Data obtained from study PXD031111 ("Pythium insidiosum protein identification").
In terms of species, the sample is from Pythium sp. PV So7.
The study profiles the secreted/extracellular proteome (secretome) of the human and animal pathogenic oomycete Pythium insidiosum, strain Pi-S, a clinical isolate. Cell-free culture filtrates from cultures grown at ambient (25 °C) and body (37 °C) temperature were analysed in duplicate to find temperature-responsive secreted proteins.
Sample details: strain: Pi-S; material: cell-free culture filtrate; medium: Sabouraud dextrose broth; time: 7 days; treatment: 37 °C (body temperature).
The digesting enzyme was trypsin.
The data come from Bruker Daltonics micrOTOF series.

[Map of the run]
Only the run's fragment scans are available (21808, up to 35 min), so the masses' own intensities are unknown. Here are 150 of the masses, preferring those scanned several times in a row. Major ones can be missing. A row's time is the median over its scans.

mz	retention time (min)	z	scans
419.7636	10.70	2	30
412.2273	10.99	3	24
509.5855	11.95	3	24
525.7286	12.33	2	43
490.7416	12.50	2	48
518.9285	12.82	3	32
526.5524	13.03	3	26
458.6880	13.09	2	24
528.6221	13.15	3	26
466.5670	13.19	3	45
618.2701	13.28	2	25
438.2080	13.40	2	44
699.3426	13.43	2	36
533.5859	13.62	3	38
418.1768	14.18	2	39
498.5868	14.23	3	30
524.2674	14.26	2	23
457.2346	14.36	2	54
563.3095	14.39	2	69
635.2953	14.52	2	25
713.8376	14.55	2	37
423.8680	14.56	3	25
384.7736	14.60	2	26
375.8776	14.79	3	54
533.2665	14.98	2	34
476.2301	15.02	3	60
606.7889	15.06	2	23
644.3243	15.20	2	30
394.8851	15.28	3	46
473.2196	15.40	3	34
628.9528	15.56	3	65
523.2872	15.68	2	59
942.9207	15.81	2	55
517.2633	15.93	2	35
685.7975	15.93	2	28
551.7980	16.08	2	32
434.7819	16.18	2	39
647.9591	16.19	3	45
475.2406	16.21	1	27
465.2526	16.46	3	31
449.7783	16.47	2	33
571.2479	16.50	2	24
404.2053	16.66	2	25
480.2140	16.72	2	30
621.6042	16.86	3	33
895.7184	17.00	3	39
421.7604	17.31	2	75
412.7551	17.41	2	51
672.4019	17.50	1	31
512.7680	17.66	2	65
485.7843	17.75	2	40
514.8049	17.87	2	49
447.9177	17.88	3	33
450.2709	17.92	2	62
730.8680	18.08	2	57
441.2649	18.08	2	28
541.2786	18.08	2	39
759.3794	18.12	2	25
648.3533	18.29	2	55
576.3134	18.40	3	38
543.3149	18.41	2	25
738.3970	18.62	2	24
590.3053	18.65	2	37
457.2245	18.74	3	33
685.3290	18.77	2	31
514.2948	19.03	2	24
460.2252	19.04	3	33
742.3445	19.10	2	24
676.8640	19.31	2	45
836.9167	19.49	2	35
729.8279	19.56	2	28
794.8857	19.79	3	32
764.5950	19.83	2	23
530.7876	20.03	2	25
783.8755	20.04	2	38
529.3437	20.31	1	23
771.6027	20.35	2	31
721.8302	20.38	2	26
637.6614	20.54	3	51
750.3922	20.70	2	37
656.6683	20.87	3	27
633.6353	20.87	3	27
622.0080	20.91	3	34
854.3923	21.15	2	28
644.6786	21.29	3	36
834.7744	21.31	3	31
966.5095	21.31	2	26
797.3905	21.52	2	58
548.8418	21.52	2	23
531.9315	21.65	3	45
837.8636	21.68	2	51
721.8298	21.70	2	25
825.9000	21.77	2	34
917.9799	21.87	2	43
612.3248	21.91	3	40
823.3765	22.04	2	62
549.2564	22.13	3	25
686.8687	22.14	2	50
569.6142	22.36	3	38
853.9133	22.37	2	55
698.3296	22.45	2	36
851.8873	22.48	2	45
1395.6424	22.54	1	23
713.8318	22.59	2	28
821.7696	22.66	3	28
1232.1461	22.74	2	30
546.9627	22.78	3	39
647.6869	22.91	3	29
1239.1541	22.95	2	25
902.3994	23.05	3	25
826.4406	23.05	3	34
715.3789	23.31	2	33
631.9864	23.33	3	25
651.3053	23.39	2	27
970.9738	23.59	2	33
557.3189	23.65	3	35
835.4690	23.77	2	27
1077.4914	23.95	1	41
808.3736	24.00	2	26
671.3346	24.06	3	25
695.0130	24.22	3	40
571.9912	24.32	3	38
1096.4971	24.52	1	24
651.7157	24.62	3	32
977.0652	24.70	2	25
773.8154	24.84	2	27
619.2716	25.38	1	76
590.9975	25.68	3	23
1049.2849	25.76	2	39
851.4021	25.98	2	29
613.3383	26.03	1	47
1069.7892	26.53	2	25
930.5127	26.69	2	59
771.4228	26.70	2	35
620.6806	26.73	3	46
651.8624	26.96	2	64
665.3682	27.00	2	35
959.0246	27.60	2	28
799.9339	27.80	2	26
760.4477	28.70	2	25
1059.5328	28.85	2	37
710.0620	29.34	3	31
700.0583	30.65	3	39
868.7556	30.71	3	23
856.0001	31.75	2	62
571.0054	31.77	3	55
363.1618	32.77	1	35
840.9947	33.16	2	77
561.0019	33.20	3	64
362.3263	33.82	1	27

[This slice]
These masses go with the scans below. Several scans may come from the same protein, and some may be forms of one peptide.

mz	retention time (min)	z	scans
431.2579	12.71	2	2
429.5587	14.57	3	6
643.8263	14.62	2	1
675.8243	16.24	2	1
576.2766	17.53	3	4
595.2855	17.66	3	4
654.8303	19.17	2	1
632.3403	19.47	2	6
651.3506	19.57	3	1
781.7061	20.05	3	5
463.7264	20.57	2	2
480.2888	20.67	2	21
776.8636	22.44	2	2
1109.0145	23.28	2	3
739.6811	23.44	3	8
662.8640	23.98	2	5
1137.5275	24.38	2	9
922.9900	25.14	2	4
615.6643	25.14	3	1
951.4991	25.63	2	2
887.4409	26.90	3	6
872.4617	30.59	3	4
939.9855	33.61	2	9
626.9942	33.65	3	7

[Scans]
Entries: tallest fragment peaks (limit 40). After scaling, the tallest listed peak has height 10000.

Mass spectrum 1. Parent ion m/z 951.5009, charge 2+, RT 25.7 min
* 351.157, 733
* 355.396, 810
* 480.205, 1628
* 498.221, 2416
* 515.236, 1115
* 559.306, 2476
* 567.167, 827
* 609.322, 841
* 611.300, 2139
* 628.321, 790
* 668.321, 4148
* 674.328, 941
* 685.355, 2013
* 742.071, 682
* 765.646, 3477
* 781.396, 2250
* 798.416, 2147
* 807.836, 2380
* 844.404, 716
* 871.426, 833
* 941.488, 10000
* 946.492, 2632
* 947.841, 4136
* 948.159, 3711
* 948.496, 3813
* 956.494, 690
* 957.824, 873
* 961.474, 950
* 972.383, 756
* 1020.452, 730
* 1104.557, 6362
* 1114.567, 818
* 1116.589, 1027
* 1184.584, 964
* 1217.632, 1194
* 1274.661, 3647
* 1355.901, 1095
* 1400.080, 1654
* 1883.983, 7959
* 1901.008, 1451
Top hit: (+57.02)-QISELGIYPAVDPLDSK
How sure: 20%
Alternatives: QISE(+57.02)LGIYPAVDPLDSK 10%
Source protein: ATP synthase subunit beta (P43SY_001033, A0AAD5Q6R7, Pythium insidiosum), if the peptide is right
Annotation for the first candidate:
498.221,b4-NH3
515.236,b4
559.306,y5
609.322,y11 2+
611.300,b5-NH3
628.321,b5
668.321,b6-NH3
674.328,y6
685.355,b6
781.396,b7-NH3
798.416,b7
941.488,y9
961.474,b8
1104.557,y10
1217.632,y11
1274.661,y12

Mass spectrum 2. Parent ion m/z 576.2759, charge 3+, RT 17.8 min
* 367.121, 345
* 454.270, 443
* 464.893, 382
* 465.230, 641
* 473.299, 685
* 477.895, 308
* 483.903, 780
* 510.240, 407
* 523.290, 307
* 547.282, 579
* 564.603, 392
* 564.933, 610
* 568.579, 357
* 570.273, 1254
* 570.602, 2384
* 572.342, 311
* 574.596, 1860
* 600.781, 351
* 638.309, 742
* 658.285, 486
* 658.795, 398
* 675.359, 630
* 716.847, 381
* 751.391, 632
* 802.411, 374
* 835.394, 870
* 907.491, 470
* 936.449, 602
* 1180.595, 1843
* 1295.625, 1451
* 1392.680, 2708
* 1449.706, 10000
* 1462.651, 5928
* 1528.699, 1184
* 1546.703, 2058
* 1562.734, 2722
Top hit: YNGPDSGEGVLDKYGR
How sure: 90%
Alternatives: none
Source protein: Transglutaminase elicitor (P43SY_010364, A0AAD5L8X1, Pythium insidiosum)
Annotation:
464.893,y13 3+
465.230,y13 3+ 13C
483.903,y14 3+
523.290,y4
547.282,y10 2+
570.273,parent-H2O 3+
570.602,parent-NH3 3+
658.285,b13-NH3 2+
716.847,y14-NH3 2+
907.491,y8
1180.595,y11
1295.625,y12
1392.680,y13
1449.706,y14
1546.703,y15-NH3

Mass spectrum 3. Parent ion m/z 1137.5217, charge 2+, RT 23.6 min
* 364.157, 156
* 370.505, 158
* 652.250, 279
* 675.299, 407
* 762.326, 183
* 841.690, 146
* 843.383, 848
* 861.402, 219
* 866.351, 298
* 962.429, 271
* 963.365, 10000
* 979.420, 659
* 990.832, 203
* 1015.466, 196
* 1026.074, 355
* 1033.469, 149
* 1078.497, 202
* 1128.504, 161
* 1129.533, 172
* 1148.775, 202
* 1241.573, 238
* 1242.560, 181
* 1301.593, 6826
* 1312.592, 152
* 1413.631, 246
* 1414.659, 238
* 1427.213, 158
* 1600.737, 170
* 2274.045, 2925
Top hit: (+57.02)-VSTDSGASVTAYVLDVC(+57.02)QGC(+57.02)K
How sure: 35%
Alternatives: none
Source protein: Peroxisomal ATPase PEX1 (P43SY_009144, A0AAD5M3G1, Pythium insidiosum), if the peptide is right
Annotation:
364.157,y3
652.250,y5
675.299,b7
762.326,b8
843.383,b9-H2O
861.402,b9
866.351,y7
962.429,b10
979.420,y8
1015.466,b11-H2O
1033.469,b11
1078.497,y9
1128.504,parent-H2O 2+
1241.573,y10
1312.592,y11
1413.631,y12

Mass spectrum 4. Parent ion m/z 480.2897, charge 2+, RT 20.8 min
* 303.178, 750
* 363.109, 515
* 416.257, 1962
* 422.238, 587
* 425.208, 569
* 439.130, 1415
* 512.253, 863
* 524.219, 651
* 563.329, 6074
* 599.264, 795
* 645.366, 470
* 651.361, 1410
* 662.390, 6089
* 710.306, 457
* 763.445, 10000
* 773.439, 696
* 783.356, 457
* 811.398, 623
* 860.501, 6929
Top hit: VPTVFLGAR
How sure: 99%
Alternatives: none
Source protein: Transglutaminase elicitor (P43SY_010364, A0AAD5L8X1, Pythium insidiosum)
Annotation:
303.178,y3
416.257,y4
422.238,y8-NH3 2+
563.329,y5
645.366,y6-NH3
662.390,y6
763.445,y7
860.501,y8

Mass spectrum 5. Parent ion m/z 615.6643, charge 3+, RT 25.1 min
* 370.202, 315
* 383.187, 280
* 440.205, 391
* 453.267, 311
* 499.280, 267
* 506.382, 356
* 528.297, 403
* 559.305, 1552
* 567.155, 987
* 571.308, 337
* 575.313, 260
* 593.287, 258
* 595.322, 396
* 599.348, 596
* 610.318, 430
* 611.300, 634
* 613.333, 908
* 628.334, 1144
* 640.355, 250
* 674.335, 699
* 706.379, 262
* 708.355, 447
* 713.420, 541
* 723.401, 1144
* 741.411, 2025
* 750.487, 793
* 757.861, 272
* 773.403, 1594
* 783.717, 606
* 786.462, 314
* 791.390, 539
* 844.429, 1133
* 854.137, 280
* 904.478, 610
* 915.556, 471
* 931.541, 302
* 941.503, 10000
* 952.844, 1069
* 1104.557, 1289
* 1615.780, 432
Top hit: QISELGIYPAVDPLDSK
How sure: 99%
Alternatives: none
Source protein: ATP synthase subunit beta (P43SY_001033, A0AAD5Q6R7, Pythium insidiosum)
Annotation:
559.305,y5
571.308,b5
610.318,b6-H2O
611.300,b6-NH3
628.334,b6
674.335,y6
713.420,a7
723.401,b7-H2O
741.411,b7
773.403,y7
844.429,y8
904.478,b8
941.503,y9
1104.557,y10

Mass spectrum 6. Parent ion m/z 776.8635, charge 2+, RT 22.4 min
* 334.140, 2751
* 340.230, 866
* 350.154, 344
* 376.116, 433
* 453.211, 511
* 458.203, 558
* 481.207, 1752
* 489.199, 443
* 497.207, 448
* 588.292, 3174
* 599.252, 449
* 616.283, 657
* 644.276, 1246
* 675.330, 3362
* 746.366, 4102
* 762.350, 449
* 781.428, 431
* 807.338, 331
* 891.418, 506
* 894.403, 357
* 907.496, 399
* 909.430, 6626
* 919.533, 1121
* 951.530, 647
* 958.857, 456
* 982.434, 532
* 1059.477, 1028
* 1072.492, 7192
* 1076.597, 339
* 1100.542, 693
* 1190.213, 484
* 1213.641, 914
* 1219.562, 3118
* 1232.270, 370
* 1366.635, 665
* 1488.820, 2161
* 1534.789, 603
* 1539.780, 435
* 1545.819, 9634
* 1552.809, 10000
Top hit: DAFFYYASPQESK
How sure: 90%
Alternatives: none
Source protein: Peroxisomal ATPase PEX1 (P43SY_009144, A0AAD5M3G1, Pythium insidiosum)
Annotation:
334.140,b3
453.211,a4
481.207,b4
588.292,y5
644.276,b5
675.330,y6
746.366,y7
807.338,b6
891.418,y8-H2O
909.430,y8
1072.492,y9
1219.562,y10
1366.635,y11

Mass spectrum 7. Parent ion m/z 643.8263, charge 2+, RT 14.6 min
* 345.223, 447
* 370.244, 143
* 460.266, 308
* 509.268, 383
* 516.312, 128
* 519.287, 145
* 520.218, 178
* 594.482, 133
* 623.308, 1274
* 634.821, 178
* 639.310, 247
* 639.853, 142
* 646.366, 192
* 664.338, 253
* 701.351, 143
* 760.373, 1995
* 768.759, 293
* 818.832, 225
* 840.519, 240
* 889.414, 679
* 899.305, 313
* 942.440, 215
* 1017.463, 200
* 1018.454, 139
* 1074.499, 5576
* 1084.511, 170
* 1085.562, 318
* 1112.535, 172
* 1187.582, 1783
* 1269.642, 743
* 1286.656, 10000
Top hit: VIGQEHYDVAR
How sure: 99%
Alternatives: none
Source protein: ATP synthase subunit beta (P43SY_001033, A0AAD5Q6R7, Pythium insidiosum)
Annotation:
345.223,y3
509.268,b5-H2O
623.308,y5
634.821,parent-H2O 2+
664.338,b6
760.373,y6
889.414,y7
942.440,b8
1017.463,y8
1074.499,y9
1112.535,b10
1187.582,y10

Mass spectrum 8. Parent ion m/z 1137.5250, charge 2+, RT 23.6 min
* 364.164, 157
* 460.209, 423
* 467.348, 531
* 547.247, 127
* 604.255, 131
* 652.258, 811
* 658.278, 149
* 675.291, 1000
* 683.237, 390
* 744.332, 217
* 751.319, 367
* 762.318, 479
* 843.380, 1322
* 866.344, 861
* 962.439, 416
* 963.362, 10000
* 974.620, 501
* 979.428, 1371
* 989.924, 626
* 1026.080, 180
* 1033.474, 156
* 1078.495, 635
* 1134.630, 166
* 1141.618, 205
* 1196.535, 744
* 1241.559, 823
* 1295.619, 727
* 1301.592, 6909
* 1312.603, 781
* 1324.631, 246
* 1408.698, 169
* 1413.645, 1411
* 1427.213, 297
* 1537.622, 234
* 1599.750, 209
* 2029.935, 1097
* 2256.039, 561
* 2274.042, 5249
Top hit: (+57.02)-VSTDSGASVTAYVLDVC(+57.02)QGC(+57.02)K
How sure: 70%
Alternatives: none
Source protein: Peroxisomal ATPase PEX1 (P43SY_009144, A0AAD5M3G1, Pythium insidiosum), if the peptide is right
Annotation:
364.164,y3
460.209,b4
604.255,b6
652.258,y5
675.291,b7
751.319,y6
762.318,b8
843.380,b9-H2O
866.344,y7
962.439,b10
979.428,y8
1033.474,b11
1078.495,y9
1196.535,b12
1241.559,y10
1295.619,b13
1312.603,y11
1408.698,b14
1413.645,y12
1599.750,y14
2274.042,parent

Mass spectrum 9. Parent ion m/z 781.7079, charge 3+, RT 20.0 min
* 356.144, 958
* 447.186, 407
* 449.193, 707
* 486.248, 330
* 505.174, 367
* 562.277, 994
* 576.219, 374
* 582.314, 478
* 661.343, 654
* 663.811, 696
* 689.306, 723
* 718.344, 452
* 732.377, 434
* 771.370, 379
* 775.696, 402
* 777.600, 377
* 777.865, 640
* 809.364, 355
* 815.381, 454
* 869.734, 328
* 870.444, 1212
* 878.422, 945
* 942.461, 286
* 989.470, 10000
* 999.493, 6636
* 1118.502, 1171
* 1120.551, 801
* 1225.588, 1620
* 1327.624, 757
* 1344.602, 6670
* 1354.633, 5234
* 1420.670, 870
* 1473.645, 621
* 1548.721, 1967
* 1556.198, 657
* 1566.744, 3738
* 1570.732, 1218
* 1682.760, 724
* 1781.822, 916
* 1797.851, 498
Top hit: C(+57.02)SLKPGARAPEEPC(+57.02)EVIC(+57.02)NR
How sure: 40%
Alternatives: none
Annotation:
449.193,y3
562.277,y4
661.343,y5
775.696,parent-H2O 3+
815.381,y13 2+
1473.645,y12
1682.760,b15
1781.822,b16

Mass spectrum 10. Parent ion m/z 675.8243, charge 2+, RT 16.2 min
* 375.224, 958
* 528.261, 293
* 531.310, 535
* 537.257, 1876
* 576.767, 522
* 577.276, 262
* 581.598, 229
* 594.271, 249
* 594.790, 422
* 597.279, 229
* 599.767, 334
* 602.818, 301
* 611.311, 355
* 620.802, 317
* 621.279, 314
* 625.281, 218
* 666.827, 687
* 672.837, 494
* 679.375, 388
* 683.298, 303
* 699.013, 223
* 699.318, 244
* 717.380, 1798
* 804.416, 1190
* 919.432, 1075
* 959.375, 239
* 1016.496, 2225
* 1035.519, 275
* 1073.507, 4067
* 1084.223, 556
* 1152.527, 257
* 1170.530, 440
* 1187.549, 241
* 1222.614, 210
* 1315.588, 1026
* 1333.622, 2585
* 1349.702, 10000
Against scan 2, the neutral mass is about 376.17 Da lighter. Shifted by that mass: that scan's y8 to 531.310 (y5 here), y11 to 804.416 (y8 here), y12 to 919.432 (y9 here), y13 to 1016.496 (y10 here).
Top hit: YNGPDSGEGVLDK
How sure: 90%
Alternatives: none
Source protein: Transglutaminase elicitor (P43SY_010364, A0AAD5L8X1, Pythium insidiosum)
Annotation:
375.224,y3
528.261,y11-H2O 2+
531.310,y5
537.257,y11 2+
594.271,y12 2+
717.380,y7
804.416,y8
919.432,y9
959.375,b10-NH3
1016.496,y10
1073.507,y11
1170.530,y12-NH3
1187.549,y12

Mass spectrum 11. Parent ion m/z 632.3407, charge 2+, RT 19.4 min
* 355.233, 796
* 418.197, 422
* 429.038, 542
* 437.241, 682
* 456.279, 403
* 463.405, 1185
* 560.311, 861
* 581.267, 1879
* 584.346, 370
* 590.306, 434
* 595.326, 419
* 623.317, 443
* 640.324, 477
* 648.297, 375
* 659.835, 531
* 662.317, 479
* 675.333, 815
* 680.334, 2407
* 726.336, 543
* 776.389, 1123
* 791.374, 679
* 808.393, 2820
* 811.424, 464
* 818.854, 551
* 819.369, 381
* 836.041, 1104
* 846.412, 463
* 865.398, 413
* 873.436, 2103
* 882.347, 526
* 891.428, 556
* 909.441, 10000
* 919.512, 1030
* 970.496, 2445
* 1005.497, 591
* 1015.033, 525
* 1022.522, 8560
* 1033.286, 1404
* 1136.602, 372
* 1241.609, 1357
Top hit: (+57.02)-ALITQVYDGAR
How sure: 70%
Alternatives: none
Source protein: Transglutaminase elicitor (P43SY_010364, A0AAD5L8X1, Pythium insidiosum), if the peptide is right
Annotation:
355.233,b3
456.279,b4
581.267,y5
662.317,y6-H2O
680.334,y6
808.393,y7
891.428,y8-H2O
909.441,y8
1005.497,y9-NH3
1022.522,y9

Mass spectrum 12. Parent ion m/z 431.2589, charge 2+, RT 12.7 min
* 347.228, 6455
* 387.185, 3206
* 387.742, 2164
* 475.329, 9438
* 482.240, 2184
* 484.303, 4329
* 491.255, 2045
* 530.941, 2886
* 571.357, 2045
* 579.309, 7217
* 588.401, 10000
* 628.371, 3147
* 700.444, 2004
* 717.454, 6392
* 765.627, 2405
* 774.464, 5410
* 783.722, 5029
Top hit: SGELKLSK
How sure: 99%
Alternatives: none
Source protein: Peroxisomal ATPase PEX1 (P43SY_009144, A0AAD5M3G1, Pythium insidiosum)
Annotation:
347.228,y3
387.185,b4
387.742,y7 2+
475.329,y4
588.401,y5
628.371,b6
717.454,y6
774.464,y7

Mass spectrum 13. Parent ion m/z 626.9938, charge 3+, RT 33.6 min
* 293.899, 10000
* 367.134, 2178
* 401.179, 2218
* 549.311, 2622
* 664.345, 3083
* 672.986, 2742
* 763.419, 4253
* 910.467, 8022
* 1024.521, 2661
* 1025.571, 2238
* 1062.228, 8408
Top hit: DVEGQDVLLFVDNIFR
How sure: 90%
Alternatives: none
Source protein: ATP synthase subunit beta (P43SY_001033, A0AAD5Q6R7, Pythium insidiosum)
Annotation:
549.311,y4
664.345,y5
763.419,y6
910.467,y7

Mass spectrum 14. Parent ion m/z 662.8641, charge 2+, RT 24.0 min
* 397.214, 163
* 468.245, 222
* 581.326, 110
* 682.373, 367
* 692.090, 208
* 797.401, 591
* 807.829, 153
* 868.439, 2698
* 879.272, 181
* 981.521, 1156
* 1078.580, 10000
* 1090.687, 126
Top hit: FVPLADTISSFK
How sure: 99%
Alternatives: none
Source protein: ATP synthase subunit beta (P43SY_001033, A0AAD5Q6R7, Pythium insidiosum)
Annotation:
468.245,y4
581.326,y5
682.373,y6
797.401,y7
868.439,y8
981.521,y9
1078.580,y10

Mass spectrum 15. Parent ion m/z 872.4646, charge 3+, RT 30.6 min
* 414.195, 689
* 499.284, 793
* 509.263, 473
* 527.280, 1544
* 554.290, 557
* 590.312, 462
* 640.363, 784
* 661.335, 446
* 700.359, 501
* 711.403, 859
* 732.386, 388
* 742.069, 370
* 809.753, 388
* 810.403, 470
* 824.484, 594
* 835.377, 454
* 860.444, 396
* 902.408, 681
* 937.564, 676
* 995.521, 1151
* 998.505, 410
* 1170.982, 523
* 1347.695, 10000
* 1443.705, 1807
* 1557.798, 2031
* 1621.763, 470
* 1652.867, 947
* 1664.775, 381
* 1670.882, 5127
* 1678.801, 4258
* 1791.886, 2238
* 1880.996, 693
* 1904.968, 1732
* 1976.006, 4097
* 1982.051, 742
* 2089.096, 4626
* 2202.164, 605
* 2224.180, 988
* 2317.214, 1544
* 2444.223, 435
Top hit: GLQDIIAILGMDELSEDDKLTVAR
How sure: 90%
Alternatives: none
Source protein: ATP synthase subunit beta (P43SY_001033, A0AAD5Q6R7, Pythium insidiosum)
Annotation:
414.195,b4
499.284,a5
509.263,b5-H2O
527.280,b5
640.363,b6
711.403,b7
824.484,b8
937.564,b9
1621.763,y14
1678.801,y15
1791.886,y16
1904.968,y17
1976.006,y18
2089.096,y19
2202.164,y20
2317.214,y21

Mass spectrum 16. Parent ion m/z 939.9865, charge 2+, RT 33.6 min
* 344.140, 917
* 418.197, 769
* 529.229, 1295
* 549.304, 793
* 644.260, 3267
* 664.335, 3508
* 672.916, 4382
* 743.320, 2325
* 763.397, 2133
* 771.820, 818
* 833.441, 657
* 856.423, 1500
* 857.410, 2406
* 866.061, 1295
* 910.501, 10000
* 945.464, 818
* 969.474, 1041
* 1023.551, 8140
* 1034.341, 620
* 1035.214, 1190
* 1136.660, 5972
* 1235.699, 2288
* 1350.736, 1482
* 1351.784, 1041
Top hit: DVEGQDVLLFVDNIFR
How sure: 99%
Alternatives: none
Source protein: ATP synthase subunit beta (P43SY_001033, A0AAD5Q6R7, Pythium insidiosum)
Annotation:
344.140,b3
529.229,b5
549.304,y4
644.260,b6
664.335,y5
743.320,b7
763.397,y6
969.474,b9
1023.551,y8
1136.660,y9
1235.699,y10
1350.736,y11

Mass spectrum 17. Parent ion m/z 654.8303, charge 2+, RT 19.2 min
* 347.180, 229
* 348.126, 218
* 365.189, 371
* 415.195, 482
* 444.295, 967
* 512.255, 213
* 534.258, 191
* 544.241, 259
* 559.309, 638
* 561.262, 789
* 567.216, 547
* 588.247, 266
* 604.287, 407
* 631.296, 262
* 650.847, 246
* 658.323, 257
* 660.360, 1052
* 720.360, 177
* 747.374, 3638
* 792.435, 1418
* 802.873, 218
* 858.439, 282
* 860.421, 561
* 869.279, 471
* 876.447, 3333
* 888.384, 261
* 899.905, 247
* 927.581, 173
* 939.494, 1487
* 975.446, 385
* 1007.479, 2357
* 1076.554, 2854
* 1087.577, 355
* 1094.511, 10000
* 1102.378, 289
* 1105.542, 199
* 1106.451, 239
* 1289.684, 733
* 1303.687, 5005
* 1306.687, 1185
Top hit: TISMESTDGLVR
How sure: 99%
Alternatives: none
Source protein: ATP synthase subunit beta (P43SY_001033, A0AAD5Q6R7, Pythium insidiosum)
Annotation:
415.195,b4-H2O
444.295,y4
544.241,b5-H2O
559.309,y5
660.360,y6
858.439,y8-H2O
876.447,y8
1007.479,y9
1094.511,y10

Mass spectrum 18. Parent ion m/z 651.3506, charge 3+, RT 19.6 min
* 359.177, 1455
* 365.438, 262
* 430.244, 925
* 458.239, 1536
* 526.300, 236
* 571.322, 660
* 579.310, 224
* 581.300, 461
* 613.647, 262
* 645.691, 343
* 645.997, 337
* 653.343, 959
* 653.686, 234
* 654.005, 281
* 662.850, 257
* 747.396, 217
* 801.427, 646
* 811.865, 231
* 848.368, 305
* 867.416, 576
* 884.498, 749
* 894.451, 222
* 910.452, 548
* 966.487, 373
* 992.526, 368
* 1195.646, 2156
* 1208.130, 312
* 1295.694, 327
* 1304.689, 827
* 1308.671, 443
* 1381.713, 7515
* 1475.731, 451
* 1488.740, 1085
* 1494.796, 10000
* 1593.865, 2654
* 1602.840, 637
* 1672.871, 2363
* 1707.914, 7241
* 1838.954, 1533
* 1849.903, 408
Top hit: IMNVIGEPVDERGPINAK
How sure: 90%
Alternatives: none
Source protein: ATP synthase subunit beta (P43SY_001033, A0AAD5Q6R7, Pythium insidiosum)
Annotation:
359.177,b3
458.239,b4
571.322,b5
662.850,y12 2+
884.498,y8
894.451,b17-H2O 2+
1195.646,y11
1381.713,y13
1494.796,y14
1593.865,y15
1602.840,b15-H2O
1707.914,y16
1838.954,y17

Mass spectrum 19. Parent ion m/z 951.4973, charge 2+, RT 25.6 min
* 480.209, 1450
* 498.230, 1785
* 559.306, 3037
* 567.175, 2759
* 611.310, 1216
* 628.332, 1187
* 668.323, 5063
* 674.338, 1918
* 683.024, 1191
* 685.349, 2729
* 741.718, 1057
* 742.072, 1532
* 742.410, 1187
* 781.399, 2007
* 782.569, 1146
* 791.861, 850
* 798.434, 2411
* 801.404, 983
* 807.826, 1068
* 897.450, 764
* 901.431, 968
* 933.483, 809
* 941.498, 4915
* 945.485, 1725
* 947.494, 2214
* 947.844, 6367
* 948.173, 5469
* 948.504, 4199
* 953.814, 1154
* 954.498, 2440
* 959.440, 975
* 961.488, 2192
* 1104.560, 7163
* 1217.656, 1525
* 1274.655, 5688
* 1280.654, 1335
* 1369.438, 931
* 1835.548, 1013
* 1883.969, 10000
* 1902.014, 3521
Top hit: no reliable match

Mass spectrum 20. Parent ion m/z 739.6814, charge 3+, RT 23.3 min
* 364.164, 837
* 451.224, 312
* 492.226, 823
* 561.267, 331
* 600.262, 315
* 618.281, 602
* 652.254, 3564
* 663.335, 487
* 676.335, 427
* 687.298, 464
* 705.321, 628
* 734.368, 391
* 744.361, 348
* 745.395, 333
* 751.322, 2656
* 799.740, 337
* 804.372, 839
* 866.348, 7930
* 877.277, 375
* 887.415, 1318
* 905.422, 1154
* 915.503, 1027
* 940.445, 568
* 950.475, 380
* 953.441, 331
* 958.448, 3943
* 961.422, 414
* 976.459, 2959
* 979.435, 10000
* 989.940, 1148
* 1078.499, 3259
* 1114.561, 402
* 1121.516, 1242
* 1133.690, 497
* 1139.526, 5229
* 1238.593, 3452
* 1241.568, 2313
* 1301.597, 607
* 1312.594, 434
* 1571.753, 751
Top hit: VSTDSGASVTAYVLDVC(+57.02)QGC(+57.02)K
How sure: 99%
Alternatives: none
Source protein: Peroxisomal ATPase PEX1 (P43SY_009144, A0AAD5M3G1, Pythium insidiosum)
Annotation:
364.164,y3
492.226,y4
600.262,b7-H2O
618.281,b7
652.254,y5
687.298,b8-H2O
751.322,y6
804.372,b9
866.348,y7
887.415,b10-H2O
905.422,b10
958.448,b11-H2O
961.422,y8-H2O
976.459,b11
979.435,y8
1078.499,y9
1121.516,b12-H2O
1139.526,b12
1238.593,b13
1241.568,y10
1312.594,y11

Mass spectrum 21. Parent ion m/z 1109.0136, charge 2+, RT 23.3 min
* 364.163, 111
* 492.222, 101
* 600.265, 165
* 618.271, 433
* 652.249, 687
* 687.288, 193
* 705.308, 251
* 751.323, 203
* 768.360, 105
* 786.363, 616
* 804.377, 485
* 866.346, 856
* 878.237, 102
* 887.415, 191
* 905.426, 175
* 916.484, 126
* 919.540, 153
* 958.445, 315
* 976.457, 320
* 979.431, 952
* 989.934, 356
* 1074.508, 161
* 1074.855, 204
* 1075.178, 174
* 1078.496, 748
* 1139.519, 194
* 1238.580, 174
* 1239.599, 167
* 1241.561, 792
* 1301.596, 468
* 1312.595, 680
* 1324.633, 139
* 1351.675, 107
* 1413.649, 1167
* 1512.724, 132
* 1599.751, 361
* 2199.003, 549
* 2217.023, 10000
Same neutral mass as scan 20, at another charge and at about the same time. Recurring here: that scan's y4, y5, y6, y7, y8, y9, y10 and y11.
Top hit: VSTDSGASVTAYVLDVC(+57.02)QGC(+57.02)K
How sure: 99%
Alternatives: none
Source protein: Peroxisomal ATPase PEX1 (P43SY_009144, A0AAD5M3G1, Pythium insidiosum)
Annotation:
364.163,y3
492.222,y4
600.265,b7-H2O
618.271,b7
652.249,y5
687.288,b8-H2O
705.308,b8
751.323,y6
786.363,b9-H2O
804.377,b9
866.346,y7
887.415,b10-H2O
905.426,b10
958.445,b11-H2O
976.457,b11
979.431,y8
1078.496,y9
1139.519,b12
1238.580,b13
1241.561,y10
1312.595,y11
1351.675,b14
1413.649,y12
1512.724,y13
1599.751,y14
2217.023,parent

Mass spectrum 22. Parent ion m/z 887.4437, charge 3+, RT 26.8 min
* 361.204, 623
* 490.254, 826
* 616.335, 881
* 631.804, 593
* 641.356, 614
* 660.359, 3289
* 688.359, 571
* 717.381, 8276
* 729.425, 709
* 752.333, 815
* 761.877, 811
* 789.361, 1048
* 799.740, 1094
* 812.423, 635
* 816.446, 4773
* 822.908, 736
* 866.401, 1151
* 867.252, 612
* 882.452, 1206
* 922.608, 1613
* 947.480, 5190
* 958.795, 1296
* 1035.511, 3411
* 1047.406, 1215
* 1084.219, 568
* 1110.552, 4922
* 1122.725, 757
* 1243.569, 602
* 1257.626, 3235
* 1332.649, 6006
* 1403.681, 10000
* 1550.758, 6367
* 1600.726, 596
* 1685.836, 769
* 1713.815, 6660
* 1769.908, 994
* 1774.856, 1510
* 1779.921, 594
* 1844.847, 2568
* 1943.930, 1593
Top hit: AILAGEHDDLPEAAFYMVGGIEDVK
How sure: 90%
Alternatives: none
Source protein: ATP synthase subunit beta (P43SY_001033, A0AAD5Q6R7, Pythium insidiosum)
Annotation:
361.204,y3
490.254,y4
660.359,y6
717.381,y7
816.446,y8
947.480,y9
1035.511,b10
1110.552,y10
1257.626,y11
1332.649,b13
1403.681,b14
1550.758,b15
1713.815,b16
1844.847,b17
1943.930,b18

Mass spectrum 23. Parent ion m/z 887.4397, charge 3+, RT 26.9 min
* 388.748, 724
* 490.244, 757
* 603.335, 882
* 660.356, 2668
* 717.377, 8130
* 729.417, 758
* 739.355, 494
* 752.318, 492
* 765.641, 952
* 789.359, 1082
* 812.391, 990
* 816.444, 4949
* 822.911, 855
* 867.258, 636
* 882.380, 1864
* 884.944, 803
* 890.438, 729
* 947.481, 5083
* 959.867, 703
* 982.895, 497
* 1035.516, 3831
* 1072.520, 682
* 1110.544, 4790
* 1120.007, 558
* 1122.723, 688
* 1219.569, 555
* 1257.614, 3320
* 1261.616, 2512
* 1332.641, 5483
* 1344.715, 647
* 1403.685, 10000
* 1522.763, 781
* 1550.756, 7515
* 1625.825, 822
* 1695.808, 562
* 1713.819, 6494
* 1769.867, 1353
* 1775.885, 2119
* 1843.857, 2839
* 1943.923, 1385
The same precursor as scan 22 and at about the same time. The peaks in common include that scan's b18, y4, y6, y7, y8, y9, y10 and y11.
Top hit: AILAGEHDDLPEAAFYMVGGIEDVK
How sure: 90%
Alternatives: none
Source protein: ATP synthase subunit beta (P43SY_001033, A0AAD5Q6R7, Pythium insidiosum)
Annotation:
490.244,y4
603.335,y5
660.356,y6
717.377,y7
816.444,y8
947.481,y9
1035.516,b10
1110.544,y10
1257.614,y11
1261.616,b12
1332.641,b13
1403.685,b14
1550.756,b15
1695.808,b16-H2O
1713.819,b16
1943.923,b18

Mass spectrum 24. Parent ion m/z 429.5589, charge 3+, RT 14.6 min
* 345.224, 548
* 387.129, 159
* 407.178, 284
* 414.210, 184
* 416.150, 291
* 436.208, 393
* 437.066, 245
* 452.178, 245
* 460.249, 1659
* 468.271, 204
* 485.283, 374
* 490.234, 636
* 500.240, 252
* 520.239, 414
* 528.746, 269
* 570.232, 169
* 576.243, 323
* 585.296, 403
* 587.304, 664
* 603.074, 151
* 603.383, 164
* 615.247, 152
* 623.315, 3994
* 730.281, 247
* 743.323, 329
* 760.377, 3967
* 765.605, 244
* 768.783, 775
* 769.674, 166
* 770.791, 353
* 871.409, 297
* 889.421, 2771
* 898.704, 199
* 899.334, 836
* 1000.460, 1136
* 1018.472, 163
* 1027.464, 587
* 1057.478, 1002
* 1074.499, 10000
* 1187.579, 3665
The same neutral mass as scan 7, in a different charge state and at about the same time. Recurring here: scan 7's y3, y5, y6, y7, y9 and y10.
Top hit: VIGQEHYDVAR
How sure: 99%
Alternatives: none
Source protein: ATP synthase subunit beta (P43SY_001033, A0AAD5Q6R7, Pythium insidiosum)
Annotation:
345.224,y3
414.210,b7 2+
436.208,y7-H2O 2+
460.249,y4
500.240,y8-H2O 2+
528.746,y9-H2O 2+
585.296,y10-H2O 2+
623.315,y5
760.377,y6
871.409,y7-H2O
889.421,y7
1000.460,y8-NH3
1057.478,y9-NH3
1074.499,y9
1187.579,y10

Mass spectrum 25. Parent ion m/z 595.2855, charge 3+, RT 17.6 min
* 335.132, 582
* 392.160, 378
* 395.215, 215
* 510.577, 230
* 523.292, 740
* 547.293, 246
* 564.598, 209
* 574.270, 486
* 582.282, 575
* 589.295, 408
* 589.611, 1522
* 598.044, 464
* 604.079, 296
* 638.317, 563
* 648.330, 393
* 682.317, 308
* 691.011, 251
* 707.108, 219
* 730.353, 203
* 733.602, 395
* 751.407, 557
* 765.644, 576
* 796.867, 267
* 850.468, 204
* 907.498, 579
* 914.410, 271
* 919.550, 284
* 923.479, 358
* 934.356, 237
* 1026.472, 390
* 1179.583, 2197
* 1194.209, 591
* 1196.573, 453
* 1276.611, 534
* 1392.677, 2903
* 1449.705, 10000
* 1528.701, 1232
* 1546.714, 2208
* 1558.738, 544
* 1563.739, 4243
Relative to scan 2, the neutral mass is about 57.03 Da heavier. Shared peaks include scan 2's y4, y8, y10 2+, y13 and y14.
Top hit: (+57.02)-YNGPDSGEGVLDKYGR
How sure: 85%
Alternatives: none
Source protein: Transglutaminase elicitor (P43SY_010364, A0AAD5L8X1, Pythium insidiosum)
Annotation:
335.132,b2
392.160,b3
523.292,y4
547.293,y10 2+
582.282,y11-NH3 2+
589.611,parent-NH3 3+
638.317,y5
751.407,y6
850.468,y7
907.498,y8
934.356,b9
1392.677,y13
1449.705,y14
1546.714,y15-NH3
1563.739,y15

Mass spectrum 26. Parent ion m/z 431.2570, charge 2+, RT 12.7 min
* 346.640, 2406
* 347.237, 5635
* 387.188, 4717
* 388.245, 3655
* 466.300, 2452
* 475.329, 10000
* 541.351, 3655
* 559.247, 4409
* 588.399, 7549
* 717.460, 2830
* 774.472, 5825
Same precursor as scan 12 and at about the same time. The peaks in common include scan 12's b4, y4, y5, y6 and y7.
Top hit: SGELKLSK
How sure: 98%
Alternatives: none
Source protein: Peroxisomal ATPase PEX1 (P43SY_009144, A0AAD5M3G1, Pythium insidiosum)
Annotation:
387.188,b4
475.329,y4
588.399,y5
717.460,y6
774.472,y7

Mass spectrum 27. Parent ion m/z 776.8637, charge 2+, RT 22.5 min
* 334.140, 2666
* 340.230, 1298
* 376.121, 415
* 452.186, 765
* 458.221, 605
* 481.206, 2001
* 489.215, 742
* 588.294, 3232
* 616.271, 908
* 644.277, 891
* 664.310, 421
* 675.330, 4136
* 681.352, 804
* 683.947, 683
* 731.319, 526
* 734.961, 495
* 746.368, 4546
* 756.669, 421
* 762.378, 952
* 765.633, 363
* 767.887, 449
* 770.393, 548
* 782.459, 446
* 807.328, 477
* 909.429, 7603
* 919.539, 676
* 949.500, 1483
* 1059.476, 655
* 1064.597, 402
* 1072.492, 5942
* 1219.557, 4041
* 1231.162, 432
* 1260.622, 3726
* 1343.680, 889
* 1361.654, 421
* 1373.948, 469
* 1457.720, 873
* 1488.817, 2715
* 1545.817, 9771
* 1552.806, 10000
The same precursor as scan 6 and at about the same time. The peaks in common include scan 6's b5, b6, y5, y6, y7, y8, y9 and y10.
Top hit: DAFFYYASPQESK
How sure: 90%
Alternatives: none
Source protein: Peroxisomal ATPase PEX1 (P43SY_009144, A0AAD5M3G1, Pythium insidiosum)
Annotation:
334.140,b3
481.206,b4
588.294,y5
616.271,a5
644.277,b5
675.330,y6
746.368,y7
807.328,b6
909.429,y8
1072.492,y9
1219.557,y10

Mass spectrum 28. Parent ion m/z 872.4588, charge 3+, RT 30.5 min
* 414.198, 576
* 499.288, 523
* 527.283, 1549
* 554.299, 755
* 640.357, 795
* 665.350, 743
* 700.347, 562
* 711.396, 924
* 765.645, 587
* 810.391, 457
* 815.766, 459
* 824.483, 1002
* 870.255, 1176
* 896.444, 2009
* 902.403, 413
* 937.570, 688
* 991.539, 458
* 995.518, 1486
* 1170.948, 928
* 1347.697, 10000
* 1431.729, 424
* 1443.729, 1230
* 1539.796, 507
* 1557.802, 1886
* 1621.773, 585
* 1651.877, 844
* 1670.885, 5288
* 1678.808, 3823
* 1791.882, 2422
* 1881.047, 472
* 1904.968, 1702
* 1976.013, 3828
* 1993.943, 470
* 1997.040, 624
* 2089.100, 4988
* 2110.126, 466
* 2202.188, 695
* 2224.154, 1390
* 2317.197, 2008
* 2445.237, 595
The same precursor as scan 15 and at about the same time. Shared peaks include scan 15's y14, y15, y16, y17, y18, y19, y20 and y21.
Top hit: GLQDIIAILGMDELSEDDKLTVAR
How sure: 90%
Alternatives: none
Source protein: ATP synthase subunit beta (P43SY_001033, A0AAD5Q6R7, Pythium insidiosum)
Annotation:
414.198,b4
499.288,a5
527.283,b5
640.357,b6
711.396,b7
824.483,b8
896.444,y16 2+
937.570,b9
1621.773,y14
1678.808,y15
1791.882,y16
1904.968,y17
1976.013,y18
2089.100,y19
2202.188,y20
2317.197,y21
2445.237,y22

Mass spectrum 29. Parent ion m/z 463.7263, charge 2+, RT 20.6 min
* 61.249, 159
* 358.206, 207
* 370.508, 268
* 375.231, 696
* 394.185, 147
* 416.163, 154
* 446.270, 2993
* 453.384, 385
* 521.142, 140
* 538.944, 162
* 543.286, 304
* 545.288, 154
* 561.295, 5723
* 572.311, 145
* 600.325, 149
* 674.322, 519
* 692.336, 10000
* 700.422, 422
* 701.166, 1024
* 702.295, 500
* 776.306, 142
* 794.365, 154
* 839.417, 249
Top hit: SFMDALSR
How sure: 99%
Alternatives: none
Source protein: Transglutaminase elicitor (P43SY_010364, A0AAD5L8X1, Pythium insidiosum)
Annotation:
358.206,y3-NH3
375.231,y3
446.270,y4
543.286,y5-H2O
561.295,y5
674.322,y6-H2O
692.336,y6

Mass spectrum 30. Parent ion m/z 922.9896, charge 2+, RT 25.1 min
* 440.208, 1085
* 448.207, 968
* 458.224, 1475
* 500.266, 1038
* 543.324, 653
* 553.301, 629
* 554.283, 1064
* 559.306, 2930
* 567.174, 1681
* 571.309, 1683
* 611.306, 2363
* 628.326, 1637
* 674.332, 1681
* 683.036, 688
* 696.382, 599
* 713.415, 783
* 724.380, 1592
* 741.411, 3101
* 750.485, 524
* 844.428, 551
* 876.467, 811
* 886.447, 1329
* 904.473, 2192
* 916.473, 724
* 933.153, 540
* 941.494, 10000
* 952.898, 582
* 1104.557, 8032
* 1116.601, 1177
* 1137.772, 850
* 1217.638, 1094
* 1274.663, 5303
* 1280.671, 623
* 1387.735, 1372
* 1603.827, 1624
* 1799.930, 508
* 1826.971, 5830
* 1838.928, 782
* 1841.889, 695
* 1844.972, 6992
The same neutral mass as scan 5, at another charge and at about the same time. Shared peaks include scan 5's b6, b7, b8, y5, y6, y8, y9 and y10.
Top hit: QISELGIYPAVDPLDSK
How sure: 99%
Alternatives: none
Source protein: ATP synthase subunit beta (P43SY_001033, A0AAD5Q6R7, Pythium insidiosum)
Annotation:
440.208,b4-H2O
458.224,b4
553.301,b5-H2O
554.283,b5-NH3
559.306,y5
571.309,b5
611.306,b6-NH3
628.326,b6
674.332,y6
713.415,a7
724.380,b7-NH3
741.411,b7
844.428,y8
904.473,b8
941.494,y9
1104.557,y10
1217.638,y11
1274.663,y12
1387.735,y13
1603.827,y15

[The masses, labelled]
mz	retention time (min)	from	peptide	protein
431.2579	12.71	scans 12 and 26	SGELKLSK	Peroxisomal ATPase PEX1 (A0AAD5M3G1)
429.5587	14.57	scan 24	VIGQEHYDVAR	ATP synthase subunit beta (A0AAD5Q6R7)
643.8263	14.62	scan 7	VIGQEHYDVAR	ATP synthase subunit beta (A0AAD5Q6R7)
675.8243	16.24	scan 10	YNGPDSGEGVLDK	Transglutaminase elicitor (A0AAD5L8X1)
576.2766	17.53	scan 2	YNGPDSGEGVLDKYGR	Transglutaminase elicitor (A0AAD5L8X1)
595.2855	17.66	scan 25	(+57.02)-YNGPDSGEGVLDKYGR	Transglutaminase elicitor (A0AAD5L8X1)
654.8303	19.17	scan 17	TISMESTDGLVR	ATP synthase subunit beta (A0AAD5Q6R7)
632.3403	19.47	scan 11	(+57.02)-ALITQVYDGAR (uncertain)	Transglutaminase elicitor (A0AAD5L8X1), if the peptide is right
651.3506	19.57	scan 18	IMNVIGEPVDERGPINAK	ATP synthase subunit beta (A0AAD5Q6R7)
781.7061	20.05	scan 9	C(+57.02)SLKPGARAPEEPC(+57.02)EVIC(+57.02)NR (only a guess)	-
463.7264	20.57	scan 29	SFMDALSR	Transglutaminase elicitor (A0AAD5L8X1)
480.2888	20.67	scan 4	VPTVFLGAR	Transglutaminase elicitor (A0AAD5L8X1)
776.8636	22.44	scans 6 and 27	DAFFYYASPQESK	Peroxisomal ATPase PEX1 (A0AAD5M3G1)
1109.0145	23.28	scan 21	VSTDSGASVTAYVLDVC(+57.02)QGC(+57.02)K	Peroxisomal ATPase PEX1 (A0AAD5M3G1)
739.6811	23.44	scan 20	VSTDSGASVTAYVLDVC(+57.02)QGC(+57.02)K	Peroxisomal ATPase PEX1 (A0AAD5M3G1)
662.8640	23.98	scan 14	FVPLADTISSFK	ATP synthase subunit beta (A0AAD5Q6R7)
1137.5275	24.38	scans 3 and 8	(+57.02)-VSTDSGASVTAYVLDVC(+57.02)QGC(+57.02)K (uncertain)	Peroxisomal ATPase PEX1 (A0AAD5M3G1), if the peptide is right
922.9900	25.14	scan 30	QISELGIYPAVDPLDSK	ATP synthase subunit beta (A0AAD5Q6R7)
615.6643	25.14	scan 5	QISELGIYPAVDPLDSK	ATP synthase subunit beta (A0AAD5Q6R7)
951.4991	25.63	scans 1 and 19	(+57.02)-QISELGIYPAVDPLDSK (only a guess)	ATP synthase subunit beta (A0AAD5Q6R7), if the peptide is right
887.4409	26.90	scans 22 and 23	AILAGEHDDLPEAAFYMVGGIEDVK	ATP synthase subunit beta (A0AAD5Q6R7)
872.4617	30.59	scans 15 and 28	GLQDIIAILGMDELSEDDKLTVAR	ATP synthase subunit beta (A0AAD5Q6R7)
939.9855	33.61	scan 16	DVEGQDVLLFVDNIFR	ATP synthase subunit beta (A0AAD5Q6R7)
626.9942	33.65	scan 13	DVEGQDVLLFVDNIFR	ATP synthase subunit beta (A0AAD5Q6R7)

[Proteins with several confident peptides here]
- Scans 2, 4, 10, 25 and 29: 4 peptides of Transglutaminase elicitor (P43SY_010364, A0AAD5L8X1, Pythium insidiosum). These scans cover residues 146-153 and 242-266 of its 442 residues. Scan 11 may belong here too.
- Scans 5, 7, 13, 14, 15, 16, 17, 18, 22, 23, 24, 28 and 30: 8 peptides of ATP synthase subunit beta (P43SY_001033, A0AAD5Q6R7, Pythium insidiosum). These scans cover residues 79-90, 113-130, 268-283, 361-377, 385-395, 406-429 and 454-490 of its 502 residues. Scan 1 may belong here too.
- Scans 6, 12, 20, 21, 26 and 27: 3 peptides of Peroxisomal ATPase PEX1 (P43SY_009144, A0AAD5M3G1, Pythium insidiosum). These scans cover residues 78-106 and 178-190 of its 1688 residues. Scans 3 and 8 may belong here too.